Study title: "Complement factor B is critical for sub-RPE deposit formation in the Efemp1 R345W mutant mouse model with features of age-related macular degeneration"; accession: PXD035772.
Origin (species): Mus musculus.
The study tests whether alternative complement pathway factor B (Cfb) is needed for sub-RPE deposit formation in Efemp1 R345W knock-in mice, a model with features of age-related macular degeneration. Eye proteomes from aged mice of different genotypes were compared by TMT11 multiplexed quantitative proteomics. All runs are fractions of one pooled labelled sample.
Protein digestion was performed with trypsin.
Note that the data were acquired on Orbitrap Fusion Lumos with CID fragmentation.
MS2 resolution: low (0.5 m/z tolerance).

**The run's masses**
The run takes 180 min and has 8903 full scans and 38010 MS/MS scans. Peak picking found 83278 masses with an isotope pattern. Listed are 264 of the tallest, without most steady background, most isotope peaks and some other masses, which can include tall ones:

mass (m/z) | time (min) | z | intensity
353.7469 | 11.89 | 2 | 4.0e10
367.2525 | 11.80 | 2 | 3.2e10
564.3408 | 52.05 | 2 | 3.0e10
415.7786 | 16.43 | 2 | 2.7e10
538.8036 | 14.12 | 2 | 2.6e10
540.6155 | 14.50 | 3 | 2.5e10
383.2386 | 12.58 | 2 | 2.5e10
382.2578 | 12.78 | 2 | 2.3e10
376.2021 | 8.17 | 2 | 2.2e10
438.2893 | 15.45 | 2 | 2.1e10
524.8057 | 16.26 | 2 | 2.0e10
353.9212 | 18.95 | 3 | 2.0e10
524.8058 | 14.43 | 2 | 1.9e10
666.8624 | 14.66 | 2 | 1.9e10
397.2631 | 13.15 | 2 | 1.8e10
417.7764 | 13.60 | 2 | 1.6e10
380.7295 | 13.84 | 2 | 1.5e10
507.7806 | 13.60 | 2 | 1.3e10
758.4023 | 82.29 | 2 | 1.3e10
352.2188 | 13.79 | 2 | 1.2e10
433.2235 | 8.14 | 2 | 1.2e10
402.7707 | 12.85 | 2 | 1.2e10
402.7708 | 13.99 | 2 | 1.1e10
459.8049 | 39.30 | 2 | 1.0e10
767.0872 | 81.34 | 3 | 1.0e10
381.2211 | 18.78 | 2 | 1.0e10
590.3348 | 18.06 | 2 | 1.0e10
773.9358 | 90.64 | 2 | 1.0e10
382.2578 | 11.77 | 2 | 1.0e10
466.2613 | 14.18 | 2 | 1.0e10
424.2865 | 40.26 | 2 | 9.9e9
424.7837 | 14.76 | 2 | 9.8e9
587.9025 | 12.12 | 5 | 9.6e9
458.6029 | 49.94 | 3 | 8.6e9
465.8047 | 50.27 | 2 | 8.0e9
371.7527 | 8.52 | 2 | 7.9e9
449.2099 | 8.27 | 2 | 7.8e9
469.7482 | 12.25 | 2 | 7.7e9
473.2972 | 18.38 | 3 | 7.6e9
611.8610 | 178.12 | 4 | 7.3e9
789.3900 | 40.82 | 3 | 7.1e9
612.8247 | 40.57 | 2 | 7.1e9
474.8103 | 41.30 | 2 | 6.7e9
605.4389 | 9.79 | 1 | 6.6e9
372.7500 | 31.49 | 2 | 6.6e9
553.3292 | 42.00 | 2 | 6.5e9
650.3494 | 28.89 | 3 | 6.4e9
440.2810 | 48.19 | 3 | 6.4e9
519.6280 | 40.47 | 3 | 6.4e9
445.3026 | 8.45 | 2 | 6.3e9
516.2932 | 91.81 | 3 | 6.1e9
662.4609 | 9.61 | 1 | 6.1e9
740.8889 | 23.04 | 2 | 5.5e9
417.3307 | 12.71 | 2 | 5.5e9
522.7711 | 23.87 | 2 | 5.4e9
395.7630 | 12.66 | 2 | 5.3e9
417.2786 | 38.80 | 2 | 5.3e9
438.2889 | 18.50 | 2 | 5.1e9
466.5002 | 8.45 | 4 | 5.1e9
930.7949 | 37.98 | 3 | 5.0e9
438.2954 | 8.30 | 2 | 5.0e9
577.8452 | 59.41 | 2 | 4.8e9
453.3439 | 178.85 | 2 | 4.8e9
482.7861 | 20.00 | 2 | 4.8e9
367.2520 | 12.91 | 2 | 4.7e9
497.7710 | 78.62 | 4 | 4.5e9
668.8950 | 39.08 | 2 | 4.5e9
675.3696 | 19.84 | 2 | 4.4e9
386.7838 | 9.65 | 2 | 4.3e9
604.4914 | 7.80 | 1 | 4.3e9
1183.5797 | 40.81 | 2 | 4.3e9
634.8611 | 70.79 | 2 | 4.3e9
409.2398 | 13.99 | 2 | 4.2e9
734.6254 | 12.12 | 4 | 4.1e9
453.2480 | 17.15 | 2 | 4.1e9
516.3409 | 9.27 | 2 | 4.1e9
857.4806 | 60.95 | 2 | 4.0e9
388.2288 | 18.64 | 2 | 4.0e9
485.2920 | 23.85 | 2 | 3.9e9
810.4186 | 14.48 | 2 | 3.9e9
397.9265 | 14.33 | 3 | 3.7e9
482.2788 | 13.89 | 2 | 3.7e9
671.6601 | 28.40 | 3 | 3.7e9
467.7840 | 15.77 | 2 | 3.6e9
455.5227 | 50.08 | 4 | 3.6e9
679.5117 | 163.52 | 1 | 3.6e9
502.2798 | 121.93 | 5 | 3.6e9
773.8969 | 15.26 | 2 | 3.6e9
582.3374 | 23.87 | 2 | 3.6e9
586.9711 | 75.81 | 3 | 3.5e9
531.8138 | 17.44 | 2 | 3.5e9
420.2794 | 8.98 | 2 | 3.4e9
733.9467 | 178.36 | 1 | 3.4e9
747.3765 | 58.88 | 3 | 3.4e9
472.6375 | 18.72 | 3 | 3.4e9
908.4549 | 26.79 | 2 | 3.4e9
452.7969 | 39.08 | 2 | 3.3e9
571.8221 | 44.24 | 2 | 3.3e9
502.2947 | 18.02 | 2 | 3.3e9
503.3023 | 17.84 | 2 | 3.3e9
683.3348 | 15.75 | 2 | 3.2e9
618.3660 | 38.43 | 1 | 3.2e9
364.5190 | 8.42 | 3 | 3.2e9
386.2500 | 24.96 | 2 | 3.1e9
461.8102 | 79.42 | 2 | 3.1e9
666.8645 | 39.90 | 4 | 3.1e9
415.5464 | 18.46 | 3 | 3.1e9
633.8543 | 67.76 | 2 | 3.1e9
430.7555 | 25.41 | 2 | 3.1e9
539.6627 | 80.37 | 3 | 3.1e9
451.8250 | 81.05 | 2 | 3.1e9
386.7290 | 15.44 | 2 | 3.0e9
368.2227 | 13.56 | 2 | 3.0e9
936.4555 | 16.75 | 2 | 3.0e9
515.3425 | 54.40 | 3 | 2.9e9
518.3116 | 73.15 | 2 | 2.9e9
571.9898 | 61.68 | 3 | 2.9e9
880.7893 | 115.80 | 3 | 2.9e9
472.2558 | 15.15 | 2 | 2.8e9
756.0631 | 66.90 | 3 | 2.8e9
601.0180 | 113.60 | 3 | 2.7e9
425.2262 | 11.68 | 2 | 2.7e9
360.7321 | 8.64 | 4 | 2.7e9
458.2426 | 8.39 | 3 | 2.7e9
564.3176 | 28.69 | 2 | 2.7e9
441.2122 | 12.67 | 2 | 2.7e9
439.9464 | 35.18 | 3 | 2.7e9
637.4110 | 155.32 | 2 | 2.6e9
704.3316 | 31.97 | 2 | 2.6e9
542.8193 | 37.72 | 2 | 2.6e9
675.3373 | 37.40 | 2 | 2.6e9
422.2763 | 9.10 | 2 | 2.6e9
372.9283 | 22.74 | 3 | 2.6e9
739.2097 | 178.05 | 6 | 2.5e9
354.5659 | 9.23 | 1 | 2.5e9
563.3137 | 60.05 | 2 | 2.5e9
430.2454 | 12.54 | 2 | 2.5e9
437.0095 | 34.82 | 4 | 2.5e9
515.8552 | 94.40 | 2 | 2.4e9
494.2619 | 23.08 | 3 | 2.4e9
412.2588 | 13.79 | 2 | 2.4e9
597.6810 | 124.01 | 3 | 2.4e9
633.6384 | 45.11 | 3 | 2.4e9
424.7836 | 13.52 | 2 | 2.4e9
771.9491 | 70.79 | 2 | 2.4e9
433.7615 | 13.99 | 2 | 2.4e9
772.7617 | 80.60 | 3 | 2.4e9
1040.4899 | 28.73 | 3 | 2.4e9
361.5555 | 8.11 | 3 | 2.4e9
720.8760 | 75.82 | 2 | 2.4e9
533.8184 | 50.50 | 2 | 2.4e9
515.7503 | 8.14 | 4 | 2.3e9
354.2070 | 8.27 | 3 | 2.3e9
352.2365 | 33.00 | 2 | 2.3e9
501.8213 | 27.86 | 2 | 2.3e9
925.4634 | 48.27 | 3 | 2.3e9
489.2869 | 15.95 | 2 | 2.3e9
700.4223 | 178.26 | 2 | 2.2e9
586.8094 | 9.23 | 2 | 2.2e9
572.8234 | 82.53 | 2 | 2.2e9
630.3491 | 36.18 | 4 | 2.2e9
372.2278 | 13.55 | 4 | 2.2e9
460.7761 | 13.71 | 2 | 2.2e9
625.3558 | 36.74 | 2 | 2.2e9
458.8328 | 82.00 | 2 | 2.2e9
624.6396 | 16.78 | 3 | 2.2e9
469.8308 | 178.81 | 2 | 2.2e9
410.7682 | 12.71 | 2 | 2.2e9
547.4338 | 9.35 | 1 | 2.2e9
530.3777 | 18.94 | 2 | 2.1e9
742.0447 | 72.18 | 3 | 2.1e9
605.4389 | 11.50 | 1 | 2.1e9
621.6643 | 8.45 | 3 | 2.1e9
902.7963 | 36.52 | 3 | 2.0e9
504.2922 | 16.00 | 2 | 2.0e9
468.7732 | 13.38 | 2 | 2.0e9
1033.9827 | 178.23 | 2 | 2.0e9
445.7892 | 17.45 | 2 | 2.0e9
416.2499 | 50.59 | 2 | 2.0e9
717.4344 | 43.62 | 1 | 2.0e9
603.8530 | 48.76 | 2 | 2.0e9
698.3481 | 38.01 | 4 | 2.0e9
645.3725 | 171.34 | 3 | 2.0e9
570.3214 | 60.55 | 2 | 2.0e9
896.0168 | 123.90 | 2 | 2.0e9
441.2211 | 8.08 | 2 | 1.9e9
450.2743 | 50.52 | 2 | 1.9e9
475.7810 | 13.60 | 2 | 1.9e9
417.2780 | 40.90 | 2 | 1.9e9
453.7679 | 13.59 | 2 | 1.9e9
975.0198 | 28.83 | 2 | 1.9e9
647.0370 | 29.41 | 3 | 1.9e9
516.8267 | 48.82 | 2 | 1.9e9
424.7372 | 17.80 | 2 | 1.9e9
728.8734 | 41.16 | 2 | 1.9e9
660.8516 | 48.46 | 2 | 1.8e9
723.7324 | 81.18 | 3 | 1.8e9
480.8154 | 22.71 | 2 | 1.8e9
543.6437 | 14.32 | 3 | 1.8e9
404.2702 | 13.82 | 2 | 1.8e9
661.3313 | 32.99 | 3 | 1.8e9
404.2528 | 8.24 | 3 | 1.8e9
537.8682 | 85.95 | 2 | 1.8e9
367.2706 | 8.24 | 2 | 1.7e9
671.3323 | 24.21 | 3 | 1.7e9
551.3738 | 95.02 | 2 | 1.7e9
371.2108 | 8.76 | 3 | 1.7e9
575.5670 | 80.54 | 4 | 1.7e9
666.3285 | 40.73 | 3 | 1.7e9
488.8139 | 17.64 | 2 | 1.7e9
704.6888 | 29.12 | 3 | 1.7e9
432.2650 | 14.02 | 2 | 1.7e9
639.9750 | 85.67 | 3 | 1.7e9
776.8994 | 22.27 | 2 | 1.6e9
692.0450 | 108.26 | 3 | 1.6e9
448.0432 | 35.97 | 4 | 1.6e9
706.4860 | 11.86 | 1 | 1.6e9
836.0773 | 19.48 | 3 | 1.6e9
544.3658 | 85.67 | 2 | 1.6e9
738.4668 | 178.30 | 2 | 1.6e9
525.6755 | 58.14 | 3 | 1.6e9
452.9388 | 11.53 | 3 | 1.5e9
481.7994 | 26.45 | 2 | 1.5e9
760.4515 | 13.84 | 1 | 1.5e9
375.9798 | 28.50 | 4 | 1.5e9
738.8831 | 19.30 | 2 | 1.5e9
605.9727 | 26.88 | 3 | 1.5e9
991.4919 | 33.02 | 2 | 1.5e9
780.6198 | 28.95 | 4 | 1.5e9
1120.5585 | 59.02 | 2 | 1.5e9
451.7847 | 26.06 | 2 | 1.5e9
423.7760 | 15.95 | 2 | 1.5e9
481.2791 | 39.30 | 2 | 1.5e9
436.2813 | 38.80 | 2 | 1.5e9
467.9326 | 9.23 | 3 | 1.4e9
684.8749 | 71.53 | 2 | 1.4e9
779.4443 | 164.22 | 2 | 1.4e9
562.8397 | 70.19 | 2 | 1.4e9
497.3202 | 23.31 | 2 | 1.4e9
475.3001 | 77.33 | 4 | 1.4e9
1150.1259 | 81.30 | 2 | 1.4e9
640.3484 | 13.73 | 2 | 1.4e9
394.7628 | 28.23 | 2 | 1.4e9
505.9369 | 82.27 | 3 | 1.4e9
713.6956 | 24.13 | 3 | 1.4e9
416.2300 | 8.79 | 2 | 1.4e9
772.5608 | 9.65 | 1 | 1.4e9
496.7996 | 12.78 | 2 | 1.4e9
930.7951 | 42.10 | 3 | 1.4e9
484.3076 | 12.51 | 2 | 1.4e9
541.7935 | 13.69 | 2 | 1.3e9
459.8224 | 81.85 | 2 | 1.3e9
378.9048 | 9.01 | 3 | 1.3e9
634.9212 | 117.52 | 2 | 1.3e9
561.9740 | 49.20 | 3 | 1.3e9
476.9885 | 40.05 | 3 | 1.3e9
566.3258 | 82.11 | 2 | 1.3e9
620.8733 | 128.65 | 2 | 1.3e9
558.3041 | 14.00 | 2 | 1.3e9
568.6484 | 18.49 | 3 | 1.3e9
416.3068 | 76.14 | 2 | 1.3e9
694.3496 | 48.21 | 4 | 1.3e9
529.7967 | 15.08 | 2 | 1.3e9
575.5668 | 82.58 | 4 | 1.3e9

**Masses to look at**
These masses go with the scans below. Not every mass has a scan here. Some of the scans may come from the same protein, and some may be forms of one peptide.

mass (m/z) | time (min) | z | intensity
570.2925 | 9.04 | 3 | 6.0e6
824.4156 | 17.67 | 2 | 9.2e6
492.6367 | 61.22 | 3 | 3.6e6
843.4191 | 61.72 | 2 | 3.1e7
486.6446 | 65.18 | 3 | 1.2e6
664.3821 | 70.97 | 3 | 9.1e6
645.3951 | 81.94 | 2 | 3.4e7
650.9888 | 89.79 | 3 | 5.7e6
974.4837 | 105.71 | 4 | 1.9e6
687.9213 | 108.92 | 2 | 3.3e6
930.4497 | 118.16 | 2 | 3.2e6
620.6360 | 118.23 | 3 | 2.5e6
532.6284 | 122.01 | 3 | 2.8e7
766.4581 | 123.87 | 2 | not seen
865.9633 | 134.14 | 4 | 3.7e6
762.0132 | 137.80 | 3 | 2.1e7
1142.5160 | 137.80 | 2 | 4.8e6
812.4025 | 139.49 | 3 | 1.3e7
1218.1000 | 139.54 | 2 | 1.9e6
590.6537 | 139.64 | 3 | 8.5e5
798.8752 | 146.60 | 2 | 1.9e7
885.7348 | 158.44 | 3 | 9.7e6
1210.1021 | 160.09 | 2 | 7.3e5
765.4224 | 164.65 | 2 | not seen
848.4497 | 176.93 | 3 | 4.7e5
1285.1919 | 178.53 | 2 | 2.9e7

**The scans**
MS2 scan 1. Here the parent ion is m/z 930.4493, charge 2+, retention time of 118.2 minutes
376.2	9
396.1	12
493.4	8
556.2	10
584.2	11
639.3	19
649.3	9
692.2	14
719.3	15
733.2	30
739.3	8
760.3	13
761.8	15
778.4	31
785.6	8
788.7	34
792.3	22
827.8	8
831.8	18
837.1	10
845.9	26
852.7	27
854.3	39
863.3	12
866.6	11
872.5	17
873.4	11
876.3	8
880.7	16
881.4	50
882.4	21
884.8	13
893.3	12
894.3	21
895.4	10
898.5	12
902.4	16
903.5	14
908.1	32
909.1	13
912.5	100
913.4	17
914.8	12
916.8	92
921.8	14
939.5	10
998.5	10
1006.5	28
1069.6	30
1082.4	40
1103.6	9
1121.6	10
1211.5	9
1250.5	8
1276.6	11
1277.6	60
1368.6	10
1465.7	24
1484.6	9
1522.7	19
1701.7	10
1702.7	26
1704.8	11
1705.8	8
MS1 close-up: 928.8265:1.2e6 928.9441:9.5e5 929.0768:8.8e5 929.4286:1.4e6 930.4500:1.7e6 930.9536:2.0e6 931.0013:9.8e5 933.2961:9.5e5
Plausible peptides: {"[+229.1629]-GYC[+57.0215]EDIDEC[+57.0215]LK[+229.1629]": "very strong, 99%"}
Protein: Latent-transforming growth factor beta-binding protein 1 (Ltbp1, Q8CG19)
Marked peaks: 1082.4 -> b7, 854.3 -> b5, 778.4 -> y4, 1006.5 -> y6, 760.3 -> y4-H2O, 893.3 -> y5, 1121.6 -> y7, 939.5 -> a6, 1484.6 -> b10, 1211.5 -> b8, 649.3 -> y3, 376.2 -> y1, 739.3 -> b4, 876.3 -> y5-NH3, 1250.5 -> y8

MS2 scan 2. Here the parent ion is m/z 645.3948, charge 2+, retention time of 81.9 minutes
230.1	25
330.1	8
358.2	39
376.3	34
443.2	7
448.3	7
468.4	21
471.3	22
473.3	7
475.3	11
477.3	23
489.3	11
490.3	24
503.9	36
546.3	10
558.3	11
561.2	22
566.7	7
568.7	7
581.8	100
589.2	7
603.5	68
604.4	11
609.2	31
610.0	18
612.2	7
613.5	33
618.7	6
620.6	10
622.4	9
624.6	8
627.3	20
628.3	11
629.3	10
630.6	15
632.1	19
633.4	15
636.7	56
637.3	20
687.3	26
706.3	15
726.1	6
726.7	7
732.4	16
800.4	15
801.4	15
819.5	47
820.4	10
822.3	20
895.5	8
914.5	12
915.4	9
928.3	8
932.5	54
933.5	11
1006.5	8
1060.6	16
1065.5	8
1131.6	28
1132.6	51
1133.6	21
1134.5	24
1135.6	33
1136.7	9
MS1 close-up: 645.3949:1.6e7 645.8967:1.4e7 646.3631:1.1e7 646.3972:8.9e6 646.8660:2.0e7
Plausible peptides: {"[+229.1629]-QLSELNK[+229.1629]": "very strong, 99%"}
Protein: Uveal autoantigen with coiled-coil domains and ankyrin repeats (Uaca, Q8CGB3)
Marked peaks: 603.5 -> y3, 636.7 -> prec-H2O 2+, 932.5 -> y6, 819.5 -> y5, 358.2 -> b1, 376.3 -> y1, 687.3 -> b4, 490.3 -> y2, 471.3 -> b2, 732.4 -> y4, 800.4 -> b5, 914.5 -> b6, 558.3 -> b3, 604.4 -> y3 M+1, 933.5 -> y6 M+1, 820.4 -> y5 M+1, 915.4 -> b6 M+1, 330.1 -> a1, 473.3 -> y2-NH3, 443.2 -> a2

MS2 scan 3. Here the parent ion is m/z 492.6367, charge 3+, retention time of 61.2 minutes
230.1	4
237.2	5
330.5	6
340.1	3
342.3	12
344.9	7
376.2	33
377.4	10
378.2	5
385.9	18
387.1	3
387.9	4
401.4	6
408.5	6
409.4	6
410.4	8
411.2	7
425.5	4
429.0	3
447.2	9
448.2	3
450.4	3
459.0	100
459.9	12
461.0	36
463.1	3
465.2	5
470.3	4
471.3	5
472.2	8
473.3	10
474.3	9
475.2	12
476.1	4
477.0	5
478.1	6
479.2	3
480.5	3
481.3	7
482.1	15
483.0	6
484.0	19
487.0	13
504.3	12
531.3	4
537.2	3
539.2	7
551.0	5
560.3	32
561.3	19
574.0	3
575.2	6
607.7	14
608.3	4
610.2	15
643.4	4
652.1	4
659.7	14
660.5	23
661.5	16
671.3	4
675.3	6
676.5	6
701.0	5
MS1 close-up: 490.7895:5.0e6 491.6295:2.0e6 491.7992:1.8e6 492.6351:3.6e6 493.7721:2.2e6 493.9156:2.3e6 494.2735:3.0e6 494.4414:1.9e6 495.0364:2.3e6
Plausible peptides: {"[+229.1629]-RSSQLDALK[+229.1629]": "moderate, 65%"}
Protein: Endoplasmic reticulum metallopeptidase 1 (Ermp1, Q3UVK0), if the peptide is right
Marked peaks: 459.0 -> y6 2+ or b6 2+, 376.2 -> y1, 560.3 -> y3 or b3, 473.3 -> b2, 377.4 -> y1 M+1, 675.3 -> y4

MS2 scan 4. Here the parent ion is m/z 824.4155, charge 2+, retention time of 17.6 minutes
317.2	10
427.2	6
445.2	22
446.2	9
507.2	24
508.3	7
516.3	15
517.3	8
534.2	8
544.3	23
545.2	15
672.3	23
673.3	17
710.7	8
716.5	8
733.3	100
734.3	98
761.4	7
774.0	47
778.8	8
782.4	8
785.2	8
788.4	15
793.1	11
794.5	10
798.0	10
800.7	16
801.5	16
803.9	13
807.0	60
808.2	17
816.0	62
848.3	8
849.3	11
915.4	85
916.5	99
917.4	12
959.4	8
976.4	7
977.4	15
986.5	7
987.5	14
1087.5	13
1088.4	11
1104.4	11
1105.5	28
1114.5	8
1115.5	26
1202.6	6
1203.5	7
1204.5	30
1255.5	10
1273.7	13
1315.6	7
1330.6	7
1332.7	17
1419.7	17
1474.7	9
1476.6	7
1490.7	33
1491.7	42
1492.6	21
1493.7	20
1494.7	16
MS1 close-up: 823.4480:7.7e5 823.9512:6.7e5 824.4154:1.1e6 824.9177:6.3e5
Plausible peptides: {"[+229.1629]-SQVQQDAQSAGGSR": "very strong, 99%"}
Protein: Latent-transforming growth factor beta-binding protein 1 (Ltbp1, Q8CG19)
Marked peaks: 733.3 -> y8, 915.4 -> b6, 672.3 -> b4, 544.3 -> b3, 445.2 -> b2, 516.3 -> a3, 1104.4 -> y11, 1255.5 -> b10-NH3, 317.2 -> b1, 848.3 -> y9, 1114.5 -> b8, 782.4 -> b5-H2O, 534.2 -> y6, 976.4 -> y10, 986.5 -> b7, 1203.5 -> y12, 427.2 -> b2-H2O

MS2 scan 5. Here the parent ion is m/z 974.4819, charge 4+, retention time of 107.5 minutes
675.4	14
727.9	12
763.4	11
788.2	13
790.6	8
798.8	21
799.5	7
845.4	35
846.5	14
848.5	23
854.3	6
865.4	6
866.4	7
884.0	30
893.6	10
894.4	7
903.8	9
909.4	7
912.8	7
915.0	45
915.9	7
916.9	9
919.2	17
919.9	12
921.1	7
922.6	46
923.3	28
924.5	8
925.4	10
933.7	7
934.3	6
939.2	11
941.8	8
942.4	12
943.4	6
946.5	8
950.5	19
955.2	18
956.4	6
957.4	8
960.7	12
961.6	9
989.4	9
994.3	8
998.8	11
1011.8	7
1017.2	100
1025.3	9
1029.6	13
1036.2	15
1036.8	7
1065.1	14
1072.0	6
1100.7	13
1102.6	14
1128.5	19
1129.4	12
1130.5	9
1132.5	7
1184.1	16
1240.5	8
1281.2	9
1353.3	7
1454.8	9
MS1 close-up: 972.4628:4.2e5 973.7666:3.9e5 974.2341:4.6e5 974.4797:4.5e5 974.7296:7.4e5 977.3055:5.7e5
Plausible peptides: {"[+229.1629]-QEQQQQQQQAAAVAAASAPQAQSSQPQSMLDQQR": "strong, 90%"}
Protein: Bromodomain-containing protein 4 (Brd4, Q9ESU6)
Marked peaks: 915.0 -> y16 2+, 950.5 -> y17 2+, 1102.6 -> y9, 1065.1 -> y20 2+, 1029.6 -> y19 2+, 1100.7 -> y21 2+, 998.8 -> b17 2+, 1454.8 -> b10, 994.3 -> y18 2+, 866.4 -> y15 2+

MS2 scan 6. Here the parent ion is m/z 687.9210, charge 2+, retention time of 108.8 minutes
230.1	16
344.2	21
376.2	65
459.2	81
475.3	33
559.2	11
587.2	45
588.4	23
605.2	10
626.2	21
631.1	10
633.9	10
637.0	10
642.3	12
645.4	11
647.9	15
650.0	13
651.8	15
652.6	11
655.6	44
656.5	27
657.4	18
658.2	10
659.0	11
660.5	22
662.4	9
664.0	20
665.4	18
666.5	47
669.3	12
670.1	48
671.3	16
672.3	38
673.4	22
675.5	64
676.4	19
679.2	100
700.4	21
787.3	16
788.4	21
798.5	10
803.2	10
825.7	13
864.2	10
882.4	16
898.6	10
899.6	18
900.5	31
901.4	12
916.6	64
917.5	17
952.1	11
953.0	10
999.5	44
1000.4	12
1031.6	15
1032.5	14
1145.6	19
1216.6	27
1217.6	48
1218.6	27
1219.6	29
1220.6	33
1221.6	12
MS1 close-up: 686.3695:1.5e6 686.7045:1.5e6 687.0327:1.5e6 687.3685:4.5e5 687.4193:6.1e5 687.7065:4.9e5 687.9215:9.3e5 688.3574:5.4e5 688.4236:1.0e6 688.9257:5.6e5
Plausible peptides: {"[+229.1629]-NDQLSLVK[+229.1629]": "very strong, 99%"}
Protein: GRIP and coiled-coil domain-containing protein 2 (Gcc2, Q8CHG3)
Marked peaks: 679.2 -> prec-H2O 2+, 459.2 -> b2, 376.2 -> y1, 916.6 -> y6, 675.5 -> y4, 587.2 -> b3, 999.5 -> b7, 475.3 -> y2, 900.5 -> b6, 588.4 -> y3, 700.4 -> b4, 788.4 -> y5, 344.2 -> b1, 676.4 -> y4 M+1, 899.6 -> y6-NH3, 917.5 -> y6 M+1, 882.4 -> b6-H2O, 787.3 -> b5, 1031.6 -> y7, 1000.4 -> b7 M+1, 901.4 -> b6 M+1, 559.2 -> a3, 898.6 -> y6-H2O

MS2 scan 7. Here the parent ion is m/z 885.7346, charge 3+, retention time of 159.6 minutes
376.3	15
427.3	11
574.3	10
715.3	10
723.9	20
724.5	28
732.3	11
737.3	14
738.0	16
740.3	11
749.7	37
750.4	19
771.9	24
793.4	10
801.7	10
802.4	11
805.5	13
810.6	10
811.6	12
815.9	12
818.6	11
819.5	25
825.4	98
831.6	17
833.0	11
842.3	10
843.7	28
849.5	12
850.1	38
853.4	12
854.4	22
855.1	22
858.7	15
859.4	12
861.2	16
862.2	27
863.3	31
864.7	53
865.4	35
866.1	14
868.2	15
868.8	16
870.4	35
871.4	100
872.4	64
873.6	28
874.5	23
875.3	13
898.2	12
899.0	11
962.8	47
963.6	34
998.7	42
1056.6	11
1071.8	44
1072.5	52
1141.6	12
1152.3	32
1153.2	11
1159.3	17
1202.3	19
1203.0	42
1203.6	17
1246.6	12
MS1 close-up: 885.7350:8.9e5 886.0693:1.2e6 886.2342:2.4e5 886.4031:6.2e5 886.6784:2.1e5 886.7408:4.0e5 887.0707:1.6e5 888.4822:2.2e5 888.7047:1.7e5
Plausible peptides: {"[+229.1629]-DDNPSLPPFERPEAEAM[+15.9949]C[+57.0215]TSF": "strong, 85%"}
Protein: Albumin (Alb, P07724)
Marked peaks: 871.4 -> b6, 872.4 -> b6 M+1, 962.8 -> b15 2+, 1071.8 -> b17 2+, 749.7 -> b11 2+, 1202.3 -> b19 2+, 861.2 -> y7, 853.4 -> b6-H2O or b13-H2O 2+, 898.2 -> b14 2+, 732.3 -> y6, 740.3 -> b5-H2O or b11-H2O 2+, 574.3 -> b3

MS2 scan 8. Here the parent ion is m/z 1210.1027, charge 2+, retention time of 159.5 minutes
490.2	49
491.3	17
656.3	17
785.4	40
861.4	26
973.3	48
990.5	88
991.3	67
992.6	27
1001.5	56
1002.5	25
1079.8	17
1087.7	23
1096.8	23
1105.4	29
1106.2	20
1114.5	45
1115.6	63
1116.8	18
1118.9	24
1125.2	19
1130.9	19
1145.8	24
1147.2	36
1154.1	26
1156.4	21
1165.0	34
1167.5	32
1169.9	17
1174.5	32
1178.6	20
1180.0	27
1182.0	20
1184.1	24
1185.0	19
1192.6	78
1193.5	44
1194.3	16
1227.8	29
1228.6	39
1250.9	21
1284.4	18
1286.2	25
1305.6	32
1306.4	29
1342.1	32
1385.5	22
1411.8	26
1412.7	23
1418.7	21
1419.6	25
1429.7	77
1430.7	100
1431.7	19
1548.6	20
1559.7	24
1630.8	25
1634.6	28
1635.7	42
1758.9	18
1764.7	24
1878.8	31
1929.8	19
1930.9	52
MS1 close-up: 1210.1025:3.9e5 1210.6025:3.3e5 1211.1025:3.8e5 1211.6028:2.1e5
Plausible peptides: {"[+229.1629]-IAQNESELISDEAQGDMALR": "strong, 90%"}
Protein: Unconventional myosin-VI (Myo6, Q64331)
Marked peaks: 990.5 -> y9, 1192.6 -> y11, 1429.7 -> b11, 991.3 -> y9 M+1, 1001.5 -> b7, 490.2 -> y4, 1114.5 -> b8, 1193.5 -> y11 M+1, 785.4 -> b5, 1305.6 -> y12, 1227.8 -> b9, 1105.4 -> y10, 1306.4 -> y12 M+1, 1634.6 -> y15, 861.4 -> y8, 1002.5 -> b7 M+1, 1418.7 -> y13, 1106.2 -> y10 M+1, 1929.8 -> b16, 656.3 -> b4, 491.3 -> y4 M+1

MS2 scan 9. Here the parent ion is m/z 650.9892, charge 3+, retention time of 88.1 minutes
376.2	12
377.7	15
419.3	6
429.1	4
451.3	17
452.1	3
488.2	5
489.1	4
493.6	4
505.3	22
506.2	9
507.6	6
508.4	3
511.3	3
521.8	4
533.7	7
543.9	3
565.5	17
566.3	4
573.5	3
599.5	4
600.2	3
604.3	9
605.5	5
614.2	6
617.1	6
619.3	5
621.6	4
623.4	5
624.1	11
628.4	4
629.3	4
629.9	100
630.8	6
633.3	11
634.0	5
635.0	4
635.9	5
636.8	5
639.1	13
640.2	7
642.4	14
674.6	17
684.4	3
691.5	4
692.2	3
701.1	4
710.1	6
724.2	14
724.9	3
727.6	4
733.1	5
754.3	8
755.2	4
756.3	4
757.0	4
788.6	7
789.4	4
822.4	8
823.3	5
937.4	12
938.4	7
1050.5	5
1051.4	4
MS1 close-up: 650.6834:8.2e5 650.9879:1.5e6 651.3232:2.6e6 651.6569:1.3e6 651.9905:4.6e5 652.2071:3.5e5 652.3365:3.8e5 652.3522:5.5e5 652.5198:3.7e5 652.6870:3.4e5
Plausible peptides: {"[+229.1629]-EEEHM[+15.9949]IDW[+31.9898]VEK[+229.1629]": "strong, 90%"}
Protein: ATP synthase peripheral stalk subunit b, mitochondrial (Atp5pb, Q9CQQ7)
Marked peaks: 505.3 -> y2, 674.6 -> b8 2+, 451.3 -> b5 2+, 565.5 -> b7 2+, 377.7 -> b4 2+, 724.2 -> b9 2+, 376.2 -> y1, 937.4 -> y5, 604.3 -> y3, 506.2 -> y2 M+1, 754.3 -> b4, 822.4 -> y4, 938.4 -> y5 M+1, 1050.5 -> y6, 823.3 -> y4 M+1, 605.5 -> y3 M+1, 1051.4 -> y6 M+1, 755.2 -> b4 M+1

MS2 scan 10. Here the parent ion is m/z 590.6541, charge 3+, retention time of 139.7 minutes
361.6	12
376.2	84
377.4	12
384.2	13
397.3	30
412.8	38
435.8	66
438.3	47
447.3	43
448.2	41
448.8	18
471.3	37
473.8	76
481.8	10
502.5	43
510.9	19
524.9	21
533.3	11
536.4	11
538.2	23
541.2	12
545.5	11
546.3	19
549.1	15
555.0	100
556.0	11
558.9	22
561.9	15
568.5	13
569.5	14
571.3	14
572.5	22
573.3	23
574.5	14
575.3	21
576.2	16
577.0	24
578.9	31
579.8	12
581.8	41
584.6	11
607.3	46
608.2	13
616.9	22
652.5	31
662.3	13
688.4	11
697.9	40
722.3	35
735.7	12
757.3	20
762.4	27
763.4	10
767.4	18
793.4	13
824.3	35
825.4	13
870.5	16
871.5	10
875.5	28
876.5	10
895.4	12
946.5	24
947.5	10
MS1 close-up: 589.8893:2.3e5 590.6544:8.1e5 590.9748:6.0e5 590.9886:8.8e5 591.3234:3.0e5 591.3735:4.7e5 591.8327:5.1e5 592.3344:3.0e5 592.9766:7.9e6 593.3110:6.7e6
Plausible peptides: {"[+229.1629]-SFLAGGIAGC[+57.0215]C[+57.0215]AK[+229.1629]": "very strong, 99%"}
Protein: Solute carrier family 25 member 16 (Slc25a16, Q8C0K5)
Marked peaks: 376.2 -> y1, 473.8 -> b8 2+, 438.3 -> b7 2+, 607.3 -> y3, 447.3 -> y2, 502.5 -> b9 2+, 697.9 -> b12 2+, 412.8 -> y5 2+, 824.3 -> y5, 875.5 -> b7, 762.4 -> b6, 946.5 -> b8, 767.4 -> y4, 561.9 -> y9 2+, 608.2 -> y3 M+1, 825.4 -> y5 M+1, 662.3 -> b11 2+, 377.4 -> y1 M+1, 895.4 -> y6, 533.3 -> y8 2+, 876.5 -> b7 M+1, 947.5 -> b8 M+1, 763.4 -> b6 M+1

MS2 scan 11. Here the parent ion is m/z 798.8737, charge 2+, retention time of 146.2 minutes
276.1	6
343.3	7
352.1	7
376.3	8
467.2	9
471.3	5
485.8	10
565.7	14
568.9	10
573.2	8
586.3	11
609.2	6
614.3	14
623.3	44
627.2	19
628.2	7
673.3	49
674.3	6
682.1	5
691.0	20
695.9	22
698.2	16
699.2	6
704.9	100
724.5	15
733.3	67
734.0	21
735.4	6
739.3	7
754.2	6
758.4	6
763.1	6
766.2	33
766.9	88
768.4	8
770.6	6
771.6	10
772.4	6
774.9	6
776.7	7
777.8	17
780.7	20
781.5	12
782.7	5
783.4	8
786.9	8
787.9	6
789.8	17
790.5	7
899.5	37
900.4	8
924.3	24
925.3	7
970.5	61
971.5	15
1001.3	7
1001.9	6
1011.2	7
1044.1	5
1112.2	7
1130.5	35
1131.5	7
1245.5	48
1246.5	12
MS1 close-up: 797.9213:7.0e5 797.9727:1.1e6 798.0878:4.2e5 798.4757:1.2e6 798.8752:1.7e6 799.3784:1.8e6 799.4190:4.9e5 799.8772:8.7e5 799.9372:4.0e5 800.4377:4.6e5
Plausible peptides: {"[+229.1629]-LQDSPEAC[+57.0215]DYGL": "very strong, 99%"}
Protein: Glutathione S-transferase omega-1 (Gsto1, O09131)
Marked peaks: 970.5 -> b7, 673.3 -> b4, 1245.5 -> b9, 899.5 -> b6, 1130.5 -> b8, 924.3 -> y8, 627.2 -> y5, 789.8 -> prec-H2O 2+, 698.2 -> y6, 971.5 -> b7 M+1, 1246.5 -> b9 M+1, 586.3 -> b3, 467.2 -> y4, 900.4 -> b6 M+1, 925.3 -> y8 M+1, 1131.5 -> b8 M+1, 1011.2 -> y9, 628.2 -> y5 M+1, 352.1 -> y3, 343.3 -> b1, 674.3 -> b4 M+1, 699.2 -> y6 M+1, 609.2 -> y5-H2O, 471.3 -> b2

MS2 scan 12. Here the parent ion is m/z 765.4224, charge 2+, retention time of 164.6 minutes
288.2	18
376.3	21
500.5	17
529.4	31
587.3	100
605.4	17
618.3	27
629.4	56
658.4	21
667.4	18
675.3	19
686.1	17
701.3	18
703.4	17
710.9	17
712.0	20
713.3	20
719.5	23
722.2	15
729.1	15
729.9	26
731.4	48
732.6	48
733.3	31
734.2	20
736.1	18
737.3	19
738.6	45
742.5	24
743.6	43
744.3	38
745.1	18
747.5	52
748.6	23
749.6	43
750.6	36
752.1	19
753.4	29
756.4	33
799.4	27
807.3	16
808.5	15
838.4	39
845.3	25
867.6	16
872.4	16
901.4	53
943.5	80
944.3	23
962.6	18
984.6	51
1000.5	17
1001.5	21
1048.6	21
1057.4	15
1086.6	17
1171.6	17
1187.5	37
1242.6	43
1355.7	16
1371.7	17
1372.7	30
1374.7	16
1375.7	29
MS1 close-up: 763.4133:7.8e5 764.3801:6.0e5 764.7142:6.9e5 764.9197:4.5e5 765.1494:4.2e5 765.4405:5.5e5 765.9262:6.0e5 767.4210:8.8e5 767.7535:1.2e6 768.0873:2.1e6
Plausible peptides: {"[+229.1629]-DALEQDVLELR": "very strong, 99%"}
Protein: Progesterone immunomodulatory binding factor 1 (Pibf1, E9Q6K3)
Marked peaks: 629.4 -> y5, 901.4 -> b6, 1242.6 -> b9, 744.3 -> y6, 756.4 -> prec-H2O 2+, 529.4 -> b3, 658.4 -> b4, 1001.5 -> y8, 745.1 -> y6 M+1, 288.2 -> y2, 1000.5 -> b7, 872.4 -> y7, 1355.7 -> b10

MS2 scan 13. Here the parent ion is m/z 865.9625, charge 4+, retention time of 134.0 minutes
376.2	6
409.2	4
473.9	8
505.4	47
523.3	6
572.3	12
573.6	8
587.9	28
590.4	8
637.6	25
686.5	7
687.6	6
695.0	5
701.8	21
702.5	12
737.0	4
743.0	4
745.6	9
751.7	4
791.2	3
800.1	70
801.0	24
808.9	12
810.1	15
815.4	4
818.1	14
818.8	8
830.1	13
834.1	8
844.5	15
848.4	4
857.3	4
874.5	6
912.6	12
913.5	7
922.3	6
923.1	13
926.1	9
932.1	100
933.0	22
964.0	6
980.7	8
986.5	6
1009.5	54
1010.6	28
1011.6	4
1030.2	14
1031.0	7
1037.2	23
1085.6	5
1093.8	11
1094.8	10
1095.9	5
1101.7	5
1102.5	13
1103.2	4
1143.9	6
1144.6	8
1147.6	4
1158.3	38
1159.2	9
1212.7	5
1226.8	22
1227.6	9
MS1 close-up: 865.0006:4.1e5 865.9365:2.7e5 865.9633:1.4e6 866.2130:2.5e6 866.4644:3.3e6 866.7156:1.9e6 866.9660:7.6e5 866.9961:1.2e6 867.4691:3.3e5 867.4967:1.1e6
Plausible peptides: {"[+229.1629]-K[+229.1629]TEEVEVESEEDPILEHPPENPVK[+229.1629]": "very strong, 99%"}
Protein: Protein IMPACT (Impact, O55091)
Marked peaks: 932.1 -> b12 2+, 800.1 -> y12 2+, 1009.5 -> y7, 505.4 -> y7 2+, 1158.3 -> b16 2+, 1010.6 -> y7 M+1, 587.9 -> b6 2+, 637.6 -> b7 2+, 1037.2 -> b14 2+, 1226.8 -> b17 2+, 701.8 -> b8 2+, 810.1 -> b10 2+, 1030.2 -> y16 2+, 923.1 -> b12-H2O 2+, 912.6 -> y6, 572.3 -> y3, 1093.8 -> b15 2+, 926.1 -> b20 3+, 745.6 -> b9 2+, 980.7 -> b13 2+, 473.9 -> b4 2+, 686.5 -> y4, 913.5 -> y6 M+1, 874.5 -> b11 2+, 986.5 -> y15 2+, 523.3 -> b5 2+, 376.2 -> y1, 922.3 -> y14 2+, 695.0 -> y10 2+, 409.2 -> b3 2+, 815.4 -> y5

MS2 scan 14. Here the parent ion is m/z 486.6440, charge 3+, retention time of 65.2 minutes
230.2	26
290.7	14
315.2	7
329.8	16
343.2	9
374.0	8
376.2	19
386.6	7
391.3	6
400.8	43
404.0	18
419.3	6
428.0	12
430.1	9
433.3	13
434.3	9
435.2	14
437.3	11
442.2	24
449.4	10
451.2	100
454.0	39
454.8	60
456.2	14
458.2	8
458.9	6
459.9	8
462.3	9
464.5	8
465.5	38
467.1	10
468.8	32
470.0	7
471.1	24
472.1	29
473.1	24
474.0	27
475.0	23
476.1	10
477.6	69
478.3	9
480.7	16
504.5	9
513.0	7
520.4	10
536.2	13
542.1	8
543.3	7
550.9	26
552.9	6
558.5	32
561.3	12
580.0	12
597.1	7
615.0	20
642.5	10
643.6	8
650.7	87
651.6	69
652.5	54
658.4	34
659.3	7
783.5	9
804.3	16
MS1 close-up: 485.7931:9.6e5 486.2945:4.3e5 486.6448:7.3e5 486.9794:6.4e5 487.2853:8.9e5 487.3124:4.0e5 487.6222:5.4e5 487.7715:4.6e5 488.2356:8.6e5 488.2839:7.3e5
Plausible peptides: {"[+229.1629]-ILSTRPGQK[+229.1629]": "very strong, 99%"}
Protein: Bridge-like lipid transfer protein family member 1 (Bltp1, A2AAE1)
Marked peaks: 477.6 -> b7 2+, 400.8 -> b5 2+, 658.4 -> y4, 468.8 -> b7-H2O 2+, 558.5 -> y8 2+, 376.2 -> y1, 329.8 -> y4 2+, 480.7 -> prec-H2O 3+, 456.2 -> b2, 561.3 -> y3, 449.4 -> b6 2+ or y6-H2O 2+, 504.5 -> y2, 343.2 -> b1, 458.2 -> y6 2+, 542.1 -> b8 2+, 659.3 -> y4 M+1, 315.2 -> a1

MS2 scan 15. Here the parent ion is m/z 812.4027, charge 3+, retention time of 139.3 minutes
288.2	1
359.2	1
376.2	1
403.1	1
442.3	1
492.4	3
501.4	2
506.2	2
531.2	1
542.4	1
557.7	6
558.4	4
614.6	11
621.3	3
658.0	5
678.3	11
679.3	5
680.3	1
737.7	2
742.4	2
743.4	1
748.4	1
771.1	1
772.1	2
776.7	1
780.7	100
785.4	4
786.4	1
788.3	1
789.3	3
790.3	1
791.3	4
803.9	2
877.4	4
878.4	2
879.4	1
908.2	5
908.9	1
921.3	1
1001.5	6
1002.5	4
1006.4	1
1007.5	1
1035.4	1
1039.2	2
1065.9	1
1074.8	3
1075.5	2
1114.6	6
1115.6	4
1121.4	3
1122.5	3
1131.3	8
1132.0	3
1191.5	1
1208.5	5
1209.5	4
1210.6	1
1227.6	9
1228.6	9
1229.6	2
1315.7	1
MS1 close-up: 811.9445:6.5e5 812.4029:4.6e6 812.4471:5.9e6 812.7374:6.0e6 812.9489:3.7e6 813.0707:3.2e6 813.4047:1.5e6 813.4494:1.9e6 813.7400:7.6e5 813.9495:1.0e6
Compared with scan 8, this peptide measures about 16.00 Da heavier. The peaks in common include scan 8's b5, b7, b8 and b9. Shifted by that mass: that scan's y8 to 877.4, y10 to 1121.4, y11 to 1208.5.
Plausible peptides: {"[+229.1629]-IAQNESELISDEAQGDM[+15.9949]ALR": "very strong, 99%"}
Protein: Unconventional myosin-VI (Myo6, Q64331)
Marked peaks: 678.3 -> y6, 614.6 -> b9 2+, 1227.6 -> b9, 1228.6 -> b9 M+1, 1001.5 -> b7, 1114.6 -> b8, 679.3 -> y6 M+1, 1208.5 -> y11, 658.0 -> b10 2+, 1115.6 -> b8 M+1, 877.4 -> y8, 1209.5 -> y11 M+1, 785.4 -> b5, 789.3 -> y7-NH3, 621.3 -> y5, 1121.4 -> y10, 878.4 -> y8 M+1, 790.3 -> y7-NH3 M+1, 786.4 -> b5 M+1

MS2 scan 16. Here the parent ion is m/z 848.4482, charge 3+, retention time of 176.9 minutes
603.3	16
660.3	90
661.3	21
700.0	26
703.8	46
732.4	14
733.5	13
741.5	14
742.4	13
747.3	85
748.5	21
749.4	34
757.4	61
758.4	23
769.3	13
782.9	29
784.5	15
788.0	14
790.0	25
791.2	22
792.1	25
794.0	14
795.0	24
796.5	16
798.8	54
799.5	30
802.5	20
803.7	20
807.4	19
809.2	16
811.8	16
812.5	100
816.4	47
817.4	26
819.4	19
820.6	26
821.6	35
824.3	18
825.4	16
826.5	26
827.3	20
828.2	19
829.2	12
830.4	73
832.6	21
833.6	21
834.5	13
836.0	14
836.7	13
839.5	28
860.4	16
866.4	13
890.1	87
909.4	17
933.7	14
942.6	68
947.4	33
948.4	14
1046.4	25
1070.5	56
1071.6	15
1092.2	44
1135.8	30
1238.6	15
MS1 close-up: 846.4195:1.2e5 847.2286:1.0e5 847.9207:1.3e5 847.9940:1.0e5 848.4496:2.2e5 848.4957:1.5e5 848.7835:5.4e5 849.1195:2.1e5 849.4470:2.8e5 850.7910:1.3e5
Plausible peptides: {"[+229.1629]-LLEATPDTPAC[+57.0215]VVSLSGNQSVR": "strong, 90%"}
Protein: ATP-dependent 6-phosphofructokinase, liver type (Pfkl, P12382)
Marked peaks: 660.3 -> y6, 890.1 -> b15-H2O 2+, 747.3 -> y7, 942.6 -> b16 2+, 757.4 -> b5, 1070.5 -> b8, 798.8 -> b13 2+, 1092.2 -> b19 2+, 749.4 -> b12 2+, 947.4 -> y9, 1135.8 -> b20 2+, 700.0 -> b11 2+, 826.5 -> a6, 1046.4 -> y10, 758.4 -> b5 M+1, 661.3 -> y6 M+1, 748.5 -> y7 M+1, 860.4 -> y8, 603.3 -> y5, 1071.6 -> b8 M+1, 1238.6 -> b10, 788.0 -> y15 2+, 948.4 -> y9 M+1

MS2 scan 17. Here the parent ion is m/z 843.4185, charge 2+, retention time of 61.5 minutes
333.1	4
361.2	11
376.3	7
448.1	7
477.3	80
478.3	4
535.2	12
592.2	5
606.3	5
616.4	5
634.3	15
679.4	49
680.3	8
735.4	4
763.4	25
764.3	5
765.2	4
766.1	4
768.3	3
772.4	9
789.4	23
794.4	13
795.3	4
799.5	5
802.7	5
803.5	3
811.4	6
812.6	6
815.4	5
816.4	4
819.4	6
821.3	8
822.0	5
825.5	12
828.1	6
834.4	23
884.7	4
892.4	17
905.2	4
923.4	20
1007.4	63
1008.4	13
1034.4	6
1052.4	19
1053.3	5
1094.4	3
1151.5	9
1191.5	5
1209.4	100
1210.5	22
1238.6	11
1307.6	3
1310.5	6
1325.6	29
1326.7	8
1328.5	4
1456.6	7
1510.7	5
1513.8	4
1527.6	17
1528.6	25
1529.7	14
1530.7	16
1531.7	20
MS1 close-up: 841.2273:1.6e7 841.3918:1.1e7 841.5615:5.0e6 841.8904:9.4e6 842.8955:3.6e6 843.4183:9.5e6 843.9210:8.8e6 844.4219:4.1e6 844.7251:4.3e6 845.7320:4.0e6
Plausible peptides: {"[+229.1629]-MSSVEEDSDTK[+229.1629]": "very strong, 99%"}
Protein: Scaffold attachment factor B1 (Safb, D3YXK2)
Marked peaks: 1209.4 -> b9, 477.3 -> y2, 1007.4 -> b7, 679.4 -> y4, 1325.6 -> y10, 763.4 -> b5, 834.4 -> prec-H2O 2+, 1210.5 -> b9 M+1, 923.4 -> y6, 1052.4 -> y7, 892.4 -> b6, 634.3 -> b4, 794.4 -> y5, 1008.4 -> b7 M+1, 535.2 -> b3, 1238.6 -> y9, 361.2 -> b1, 1151.5 -> y8, 1326.7 -> y10 M+1, 680.3 -> y4 M+1, 448.1 -> b2, 376.3 -> y1, 1034.4 -> y7-H2O, 1310.5 -> b10, 606.3 -> a4, 616.4 -> b4-H2O, 1191.5 -> b9-H2O, 1053.3 -> y7 M+1, 592.2 -> y3, 764.3 -> b5 M+1, 333.1 -> a1, 478.3 -> y2 M+1, 795.3 -> y5 M+1, 735.4 -> a5, 1307.6 -> y10-H2O, 1094.4 -> b8

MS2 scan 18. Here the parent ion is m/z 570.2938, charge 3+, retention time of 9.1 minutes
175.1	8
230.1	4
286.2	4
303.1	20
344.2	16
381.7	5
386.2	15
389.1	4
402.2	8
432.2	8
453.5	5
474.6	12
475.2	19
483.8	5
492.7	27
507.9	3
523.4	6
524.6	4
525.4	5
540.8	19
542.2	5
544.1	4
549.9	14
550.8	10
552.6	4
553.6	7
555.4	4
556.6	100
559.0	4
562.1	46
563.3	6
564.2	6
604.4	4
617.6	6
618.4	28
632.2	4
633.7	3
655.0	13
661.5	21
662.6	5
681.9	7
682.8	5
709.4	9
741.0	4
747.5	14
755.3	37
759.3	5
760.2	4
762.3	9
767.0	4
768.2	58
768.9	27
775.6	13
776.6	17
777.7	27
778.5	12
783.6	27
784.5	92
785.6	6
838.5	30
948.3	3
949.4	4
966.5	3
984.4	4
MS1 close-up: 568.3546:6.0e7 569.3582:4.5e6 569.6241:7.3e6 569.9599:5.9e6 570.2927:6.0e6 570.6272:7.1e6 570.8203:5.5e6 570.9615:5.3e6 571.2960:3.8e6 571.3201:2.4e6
Plausible peptides: {"[+229.1629]-GGMSGR[+28.0313]GSFAPGGASR": "very weak, 35%", "[+229.1629]-FDGQTGADREVQR at M+1": "very weak, 10%"}
More than one sequence is compatible with the scan.
Protein: Scaffold attachment factor B1 (Safb, D3YXK2), if the peptide is right
Marked peaks under the best match: 768.2 -> b15 2+, 562.1 -> b4, 475.2 -> b3, 344.2 -> b2, 474.6 -> b8 2+, 762.3 -> y8, 175.1 -> y1, 402.2 -> b6 2+, 563.3 -> b4 M+1, 381.7 -> y8 2+

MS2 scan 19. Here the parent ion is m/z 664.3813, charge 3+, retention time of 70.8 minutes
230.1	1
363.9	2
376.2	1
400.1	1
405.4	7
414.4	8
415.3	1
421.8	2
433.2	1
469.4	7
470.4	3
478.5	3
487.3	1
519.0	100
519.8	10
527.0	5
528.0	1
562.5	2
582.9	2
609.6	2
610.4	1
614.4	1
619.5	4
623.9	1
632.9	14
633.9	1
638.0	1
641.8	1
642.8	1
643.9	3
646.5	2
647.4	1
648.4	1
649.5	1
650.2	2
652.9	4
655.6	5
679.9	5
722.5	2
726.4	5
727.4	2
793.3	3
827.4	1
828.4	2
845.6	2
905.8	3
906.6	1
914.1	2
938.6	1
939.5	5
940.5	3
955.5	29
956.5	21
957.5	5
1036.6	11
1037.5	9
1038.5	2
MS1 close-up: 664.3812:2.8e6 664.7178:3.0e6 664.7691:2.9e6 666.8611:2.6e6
Plausible peptides: {"[+229.1629]-AVSPAATQPPPPSGAGK[+229.1629]": "very strong, 99%"}
Protein: Striated muscle-specific serine/threonine-protein kinase (Speg, Q62407)
Marked peaks: 519.0 -> y9 2+, 955.5 -> b8, 956.5 -> b8 M+1, 1036.6 -> y9, 1037.5 -> y9 M+1, 414.4 -> b7 2+, 939.5 -> y8, 726.4 -> b6, 940.5 -> y8 M+1, 582.9 -> y10 2+

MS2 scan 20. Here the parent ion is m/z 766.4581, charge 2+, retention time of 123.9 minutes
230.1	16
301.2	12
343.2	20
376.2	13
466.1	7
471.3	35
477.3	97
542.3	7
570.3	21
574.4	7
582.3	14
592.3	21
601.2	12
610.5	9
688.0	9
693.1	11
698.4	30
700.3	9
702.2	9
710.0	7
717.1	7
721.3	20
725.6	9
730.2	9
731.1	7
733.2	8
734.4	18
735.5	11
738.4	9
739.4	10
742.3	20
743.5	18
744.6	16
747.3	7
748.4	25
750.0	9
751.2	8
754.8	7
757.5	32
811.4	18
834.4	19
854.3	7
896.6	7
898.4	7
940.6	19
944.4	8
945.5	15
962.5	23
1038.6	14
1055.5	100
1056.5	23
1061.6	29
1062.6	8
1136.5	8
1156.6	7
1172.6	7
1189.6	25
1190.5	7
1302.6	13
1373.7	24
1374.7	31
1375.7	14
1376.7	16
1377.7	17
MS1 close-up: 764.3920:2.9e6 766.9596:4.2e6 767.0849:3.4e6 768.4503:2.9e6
Plausible peptides: {"[+229.1629]-LQVQLEDTK[+229.1629]": "very strong, 99%"}
Protein: Progesterone immunomodulatory binding factor 1 (Pibf1, E9Q6K3)
Marked peaks: 1055.5 -> b7, 477.3 -> y2, 471.3 -> b2, 757.5 -> prec-H2O 2+, 698.4 -> b4, 1061.6 -> y7, 1189.6 -> y8, 962.5 -> y6, 1056.5 -> b7 M+1, 592.3 -> y3, 570.3 -> b3, 343.2 -> b1, 721.3 -> y4, 834.4 -> y5, 940.6 -> b6, 811.4 -> b5, 945.5 -> y6-NH3, 1038.6 -> b7-NH3, 376.2 -> y1, 1062.6 -> y7 M+1, 944.4 -> y6-H2O, 1172.6 -> y8-NH3, 574.4 -> y3-H2O, 1156.6 -> b8, 542.3 -> a3, 1190.5 -> y8 M+1

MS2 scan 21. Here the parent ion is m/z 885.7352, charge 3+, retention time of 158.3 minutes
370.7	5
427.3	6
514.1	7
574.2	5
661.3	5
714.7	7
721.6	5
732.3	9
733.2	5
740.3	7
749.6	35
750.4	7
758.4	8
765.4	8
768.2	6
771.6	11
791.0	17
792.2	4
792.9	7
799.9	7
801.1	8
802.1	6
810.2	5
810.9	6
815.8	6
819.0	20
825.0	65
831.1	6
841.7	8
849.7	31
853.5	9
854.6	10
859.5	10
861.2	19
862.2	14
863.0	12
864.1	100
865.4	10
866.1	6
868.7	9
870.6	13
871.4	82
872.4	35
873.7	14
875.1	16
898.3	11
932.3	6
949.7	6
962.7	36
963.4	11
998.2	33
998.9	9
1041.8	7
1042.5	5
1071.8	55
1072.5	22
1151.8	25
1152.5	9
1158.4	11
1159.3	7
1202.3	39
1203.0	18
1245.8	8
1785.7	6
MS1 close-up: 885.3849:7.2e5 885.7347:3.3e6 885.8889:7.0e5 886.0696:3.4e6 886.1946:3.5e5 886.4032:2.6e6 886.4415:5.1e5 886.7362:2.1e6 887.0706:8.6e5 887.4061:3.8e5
The same precursor as scan 7. The peaks in common include that scan's b6, b11 2+, b14 2+, b15 2+, b17 2+, b19 2+, y6 and y7.
Plausible peptides: {"[+229.1629]-DDNPSLPPFERPEAEAM[+15.9949]C[+57.0215]TSF": "very strong, 99%"}
Protein: Albumin (Alb, P07724)
Marked peaks: 871.4 -> b6, 1071.8 -> b17 2+, 1202.3 -> b19 2+, 962.7 -> b15 2+, 872.4 -> b6 M+1, 749.6 -> b11 2+, 998.2 -> b16 2+, 1151.8 -> b18 2+, 861.2 -> y7, 898.3 -> b14 2+, 1158.4 -> y10, 853.5 -> b13-H2O 2+ or b6-H2O, 732.3 -> y6, 758.4 -> b5, 1245.8 -> b20 2+, 1159.3 -> y10 M+1, 514.1 -> y4, 1041.8 -> y18 2+, 949.7 -> y16 2+, 932.3 -> y8, 574.2 -> b3, 733.2 -> y6 M+1, 661.3 -> y5

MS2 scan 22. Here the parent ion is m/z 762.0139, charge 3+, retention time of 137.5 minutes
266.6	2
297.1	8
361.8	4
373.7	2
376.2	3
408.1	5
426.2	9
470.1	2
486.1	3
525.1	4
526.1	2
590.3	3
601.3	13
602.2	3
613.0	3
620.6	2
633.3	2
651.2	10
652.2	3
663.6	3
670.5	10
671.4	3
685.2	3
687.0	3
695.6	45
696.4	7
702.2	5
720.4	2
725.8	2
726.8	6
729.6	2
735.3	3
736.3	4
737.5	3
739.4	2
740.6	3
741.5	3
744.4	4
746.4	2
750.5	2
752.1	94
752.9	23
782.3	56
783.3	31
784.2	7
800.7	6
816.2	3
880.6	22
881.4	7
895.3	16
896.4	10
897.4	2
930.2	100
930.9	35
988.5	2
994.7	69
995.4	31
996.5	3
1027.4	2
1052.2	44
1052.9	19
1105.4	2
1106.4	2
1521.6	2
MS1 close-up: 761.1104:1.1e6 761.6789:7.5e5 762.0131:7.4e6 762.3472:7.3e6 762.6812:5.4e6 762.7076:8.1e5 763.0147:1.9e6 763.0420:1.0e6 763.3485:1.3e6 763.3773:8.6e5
Plausible peptides: {"[+229.1629]-C[+57.0215]C[+57.0215]TLPEDQRLPC[+57.0215]VEDY": "very strong, 99%"}
Protein: Albumin (Alb, P07724)
Marked peaks: 930.2 -> b13 2+, 752.1 -> b10 2+, 994.7 -> b14 2+, 782.3 -> y6, 695.6 -> b9 2+, 1052.2 -> b15 2+, 783.3 -> y6 M+1, 880.6 -> b12 2+, 895.3 -> y7, 651.2 -> b3, 896.4 -> y7 M+1, 426.2 -> y3, 297.1 -> y2, 408.1 -> y3-H2O, 525.1 -> y4, 736.3 -> a4, 590.3 -> y9 2+, 652.2 -> b3 M+1, 685.2 -> y5, 1105.4 -> b7, 633.3 -> b3-H2O, 1106.4 -> b7 M+1, 526.1 -> y4 M+1

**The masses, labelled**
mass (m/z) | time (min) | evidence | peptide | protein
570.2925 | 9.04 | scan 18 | [+229.1629]-GGMSGR[+28.0313]GSFAPGGASR (only a guess) | Safb, if the peptide is right
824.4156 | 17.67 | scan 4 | [+229.1629]-SQVQQDAQSAGGSR | Ltbp1
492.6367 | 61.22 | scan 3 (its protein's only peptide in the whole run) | [+229.1629]-RSSQLDALK[+229.1629] (uncertain) | Ermp1, if the peptide is right (rests on one peptide)
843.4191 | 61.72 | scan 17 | [+229.1629]-MSSVEEDSDTK[+229.1629] | Safb
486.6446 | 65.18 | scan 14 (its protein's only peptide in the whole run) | [+229.1629]-ILSTRPGQK[+229.1629] | Bltp1 (rests on one peptide)
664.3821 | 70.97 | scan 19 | [+229.1629]-AVSPAATQPPPPSGAGK[+229.1629] | Speg
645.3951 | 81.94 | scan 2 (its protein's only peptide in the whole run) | [+229.1629]-QLSELNK[+229.1629] | Uaca (rests on one peptide)
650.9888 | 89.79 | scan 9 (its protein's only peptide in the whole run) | [+229.1629]-EEEHM[+15.9949]IDW[+31.9898]VEK[+229.1629] | Atp5pb (rests on one peptide)
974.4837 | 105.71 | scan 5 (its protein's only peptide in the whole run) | [+229.1629]-QEQQQQQQQAAAVAAASAPQAQSSQPQSMLDQQR | Brd4 (rests on one peptide)
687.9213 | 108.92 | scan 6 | [+229.1629]-NDQLSLVK[+229.1629] | Gcc2
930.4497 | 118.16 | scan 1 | [+229.1629]-GYC[+57.0215]EDIDEC[+57.0215]LK[+229.1629] | Ltbp1
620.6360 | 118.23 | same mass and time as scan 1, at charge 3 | [+229.1629]-GYC[+57.0215]EDIDEC[+57.0215]LK[+229.1629] | Ltbp1
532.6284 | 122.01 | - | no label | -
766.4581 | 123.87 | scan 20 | [+229.1629]-LQVQLEDTK[+229.1629] | Pibf1
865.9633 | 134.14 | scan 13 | [+229.1629]-K[+229.1629]TEEVEVESEEDPILEHPPENPVK[+229.1629] | Impact
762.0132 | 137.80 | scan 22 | [+229.1629]-C[+57.0215]C[+57.0215]TLPEDQRLPC[+57.0215]VEDY | Alb
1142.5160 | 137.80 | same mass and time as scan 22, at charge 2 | [+229.1629]-C[+57.0215]C[+57.0215]TLPEDQRLPC[+57.0215]VEDY | Alb
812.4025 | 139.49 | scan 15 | [+229.1629]-IAQNESELISDEAQGDM[+15.9949]ALR | Myo6
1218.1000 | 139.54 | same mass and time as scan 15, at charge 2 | [+229.1629]-IAQNESELISDEAQGDM[+15.9949]ALR | Myo6
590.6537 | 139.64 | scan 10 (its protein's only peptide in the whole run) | [+229.1629]-SFLAGGIAGC[+57.0215]C[+57.0215]AK[+229.1629] | Slc25a16 (rests on one peptide)
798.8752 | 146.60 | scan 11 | [+229.1629]-LQDSPEAC[+57.0215]DYGL | Gsto1
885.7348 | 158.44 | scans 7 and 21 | [+229.1629]-DDNPSLPPFERPEAEAM[+15.9949]C[+57.0215]TSF | Alb
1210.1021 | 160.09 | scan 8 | [+229.1629]-IAQNESELISDEAQGDMALR | Myo6
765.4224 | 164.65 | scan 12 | [+229.1629]-DALEQDVLELR | Pibf1
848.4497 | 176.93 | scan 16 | [+229.1629]-LLEATPDTPAC[+57.0215]VVSLSGNQSVR | Pfkl
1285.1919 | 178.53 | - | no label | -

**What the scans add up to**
- Scans 1 and 4: 2 peptides of Latent-transforming growth factor beta-binding protein 1 (Ltbp1, Q8CG19). These scans cover residues 135-148 and 986-996 of its 1712 residues.
- Scans 7, 21 and 22: 2 peptides of Albumin (Alb, P07724). These scans cover residues 131-151 and 461-476 of its 608 residues.
- Scans 12 and 20: 2 peptides of Progesterone immunomodulatory binding factor 1 (Pibf1, E9Q6K3). These scans cover residues 272-282 and 344-352 of its 756 residues.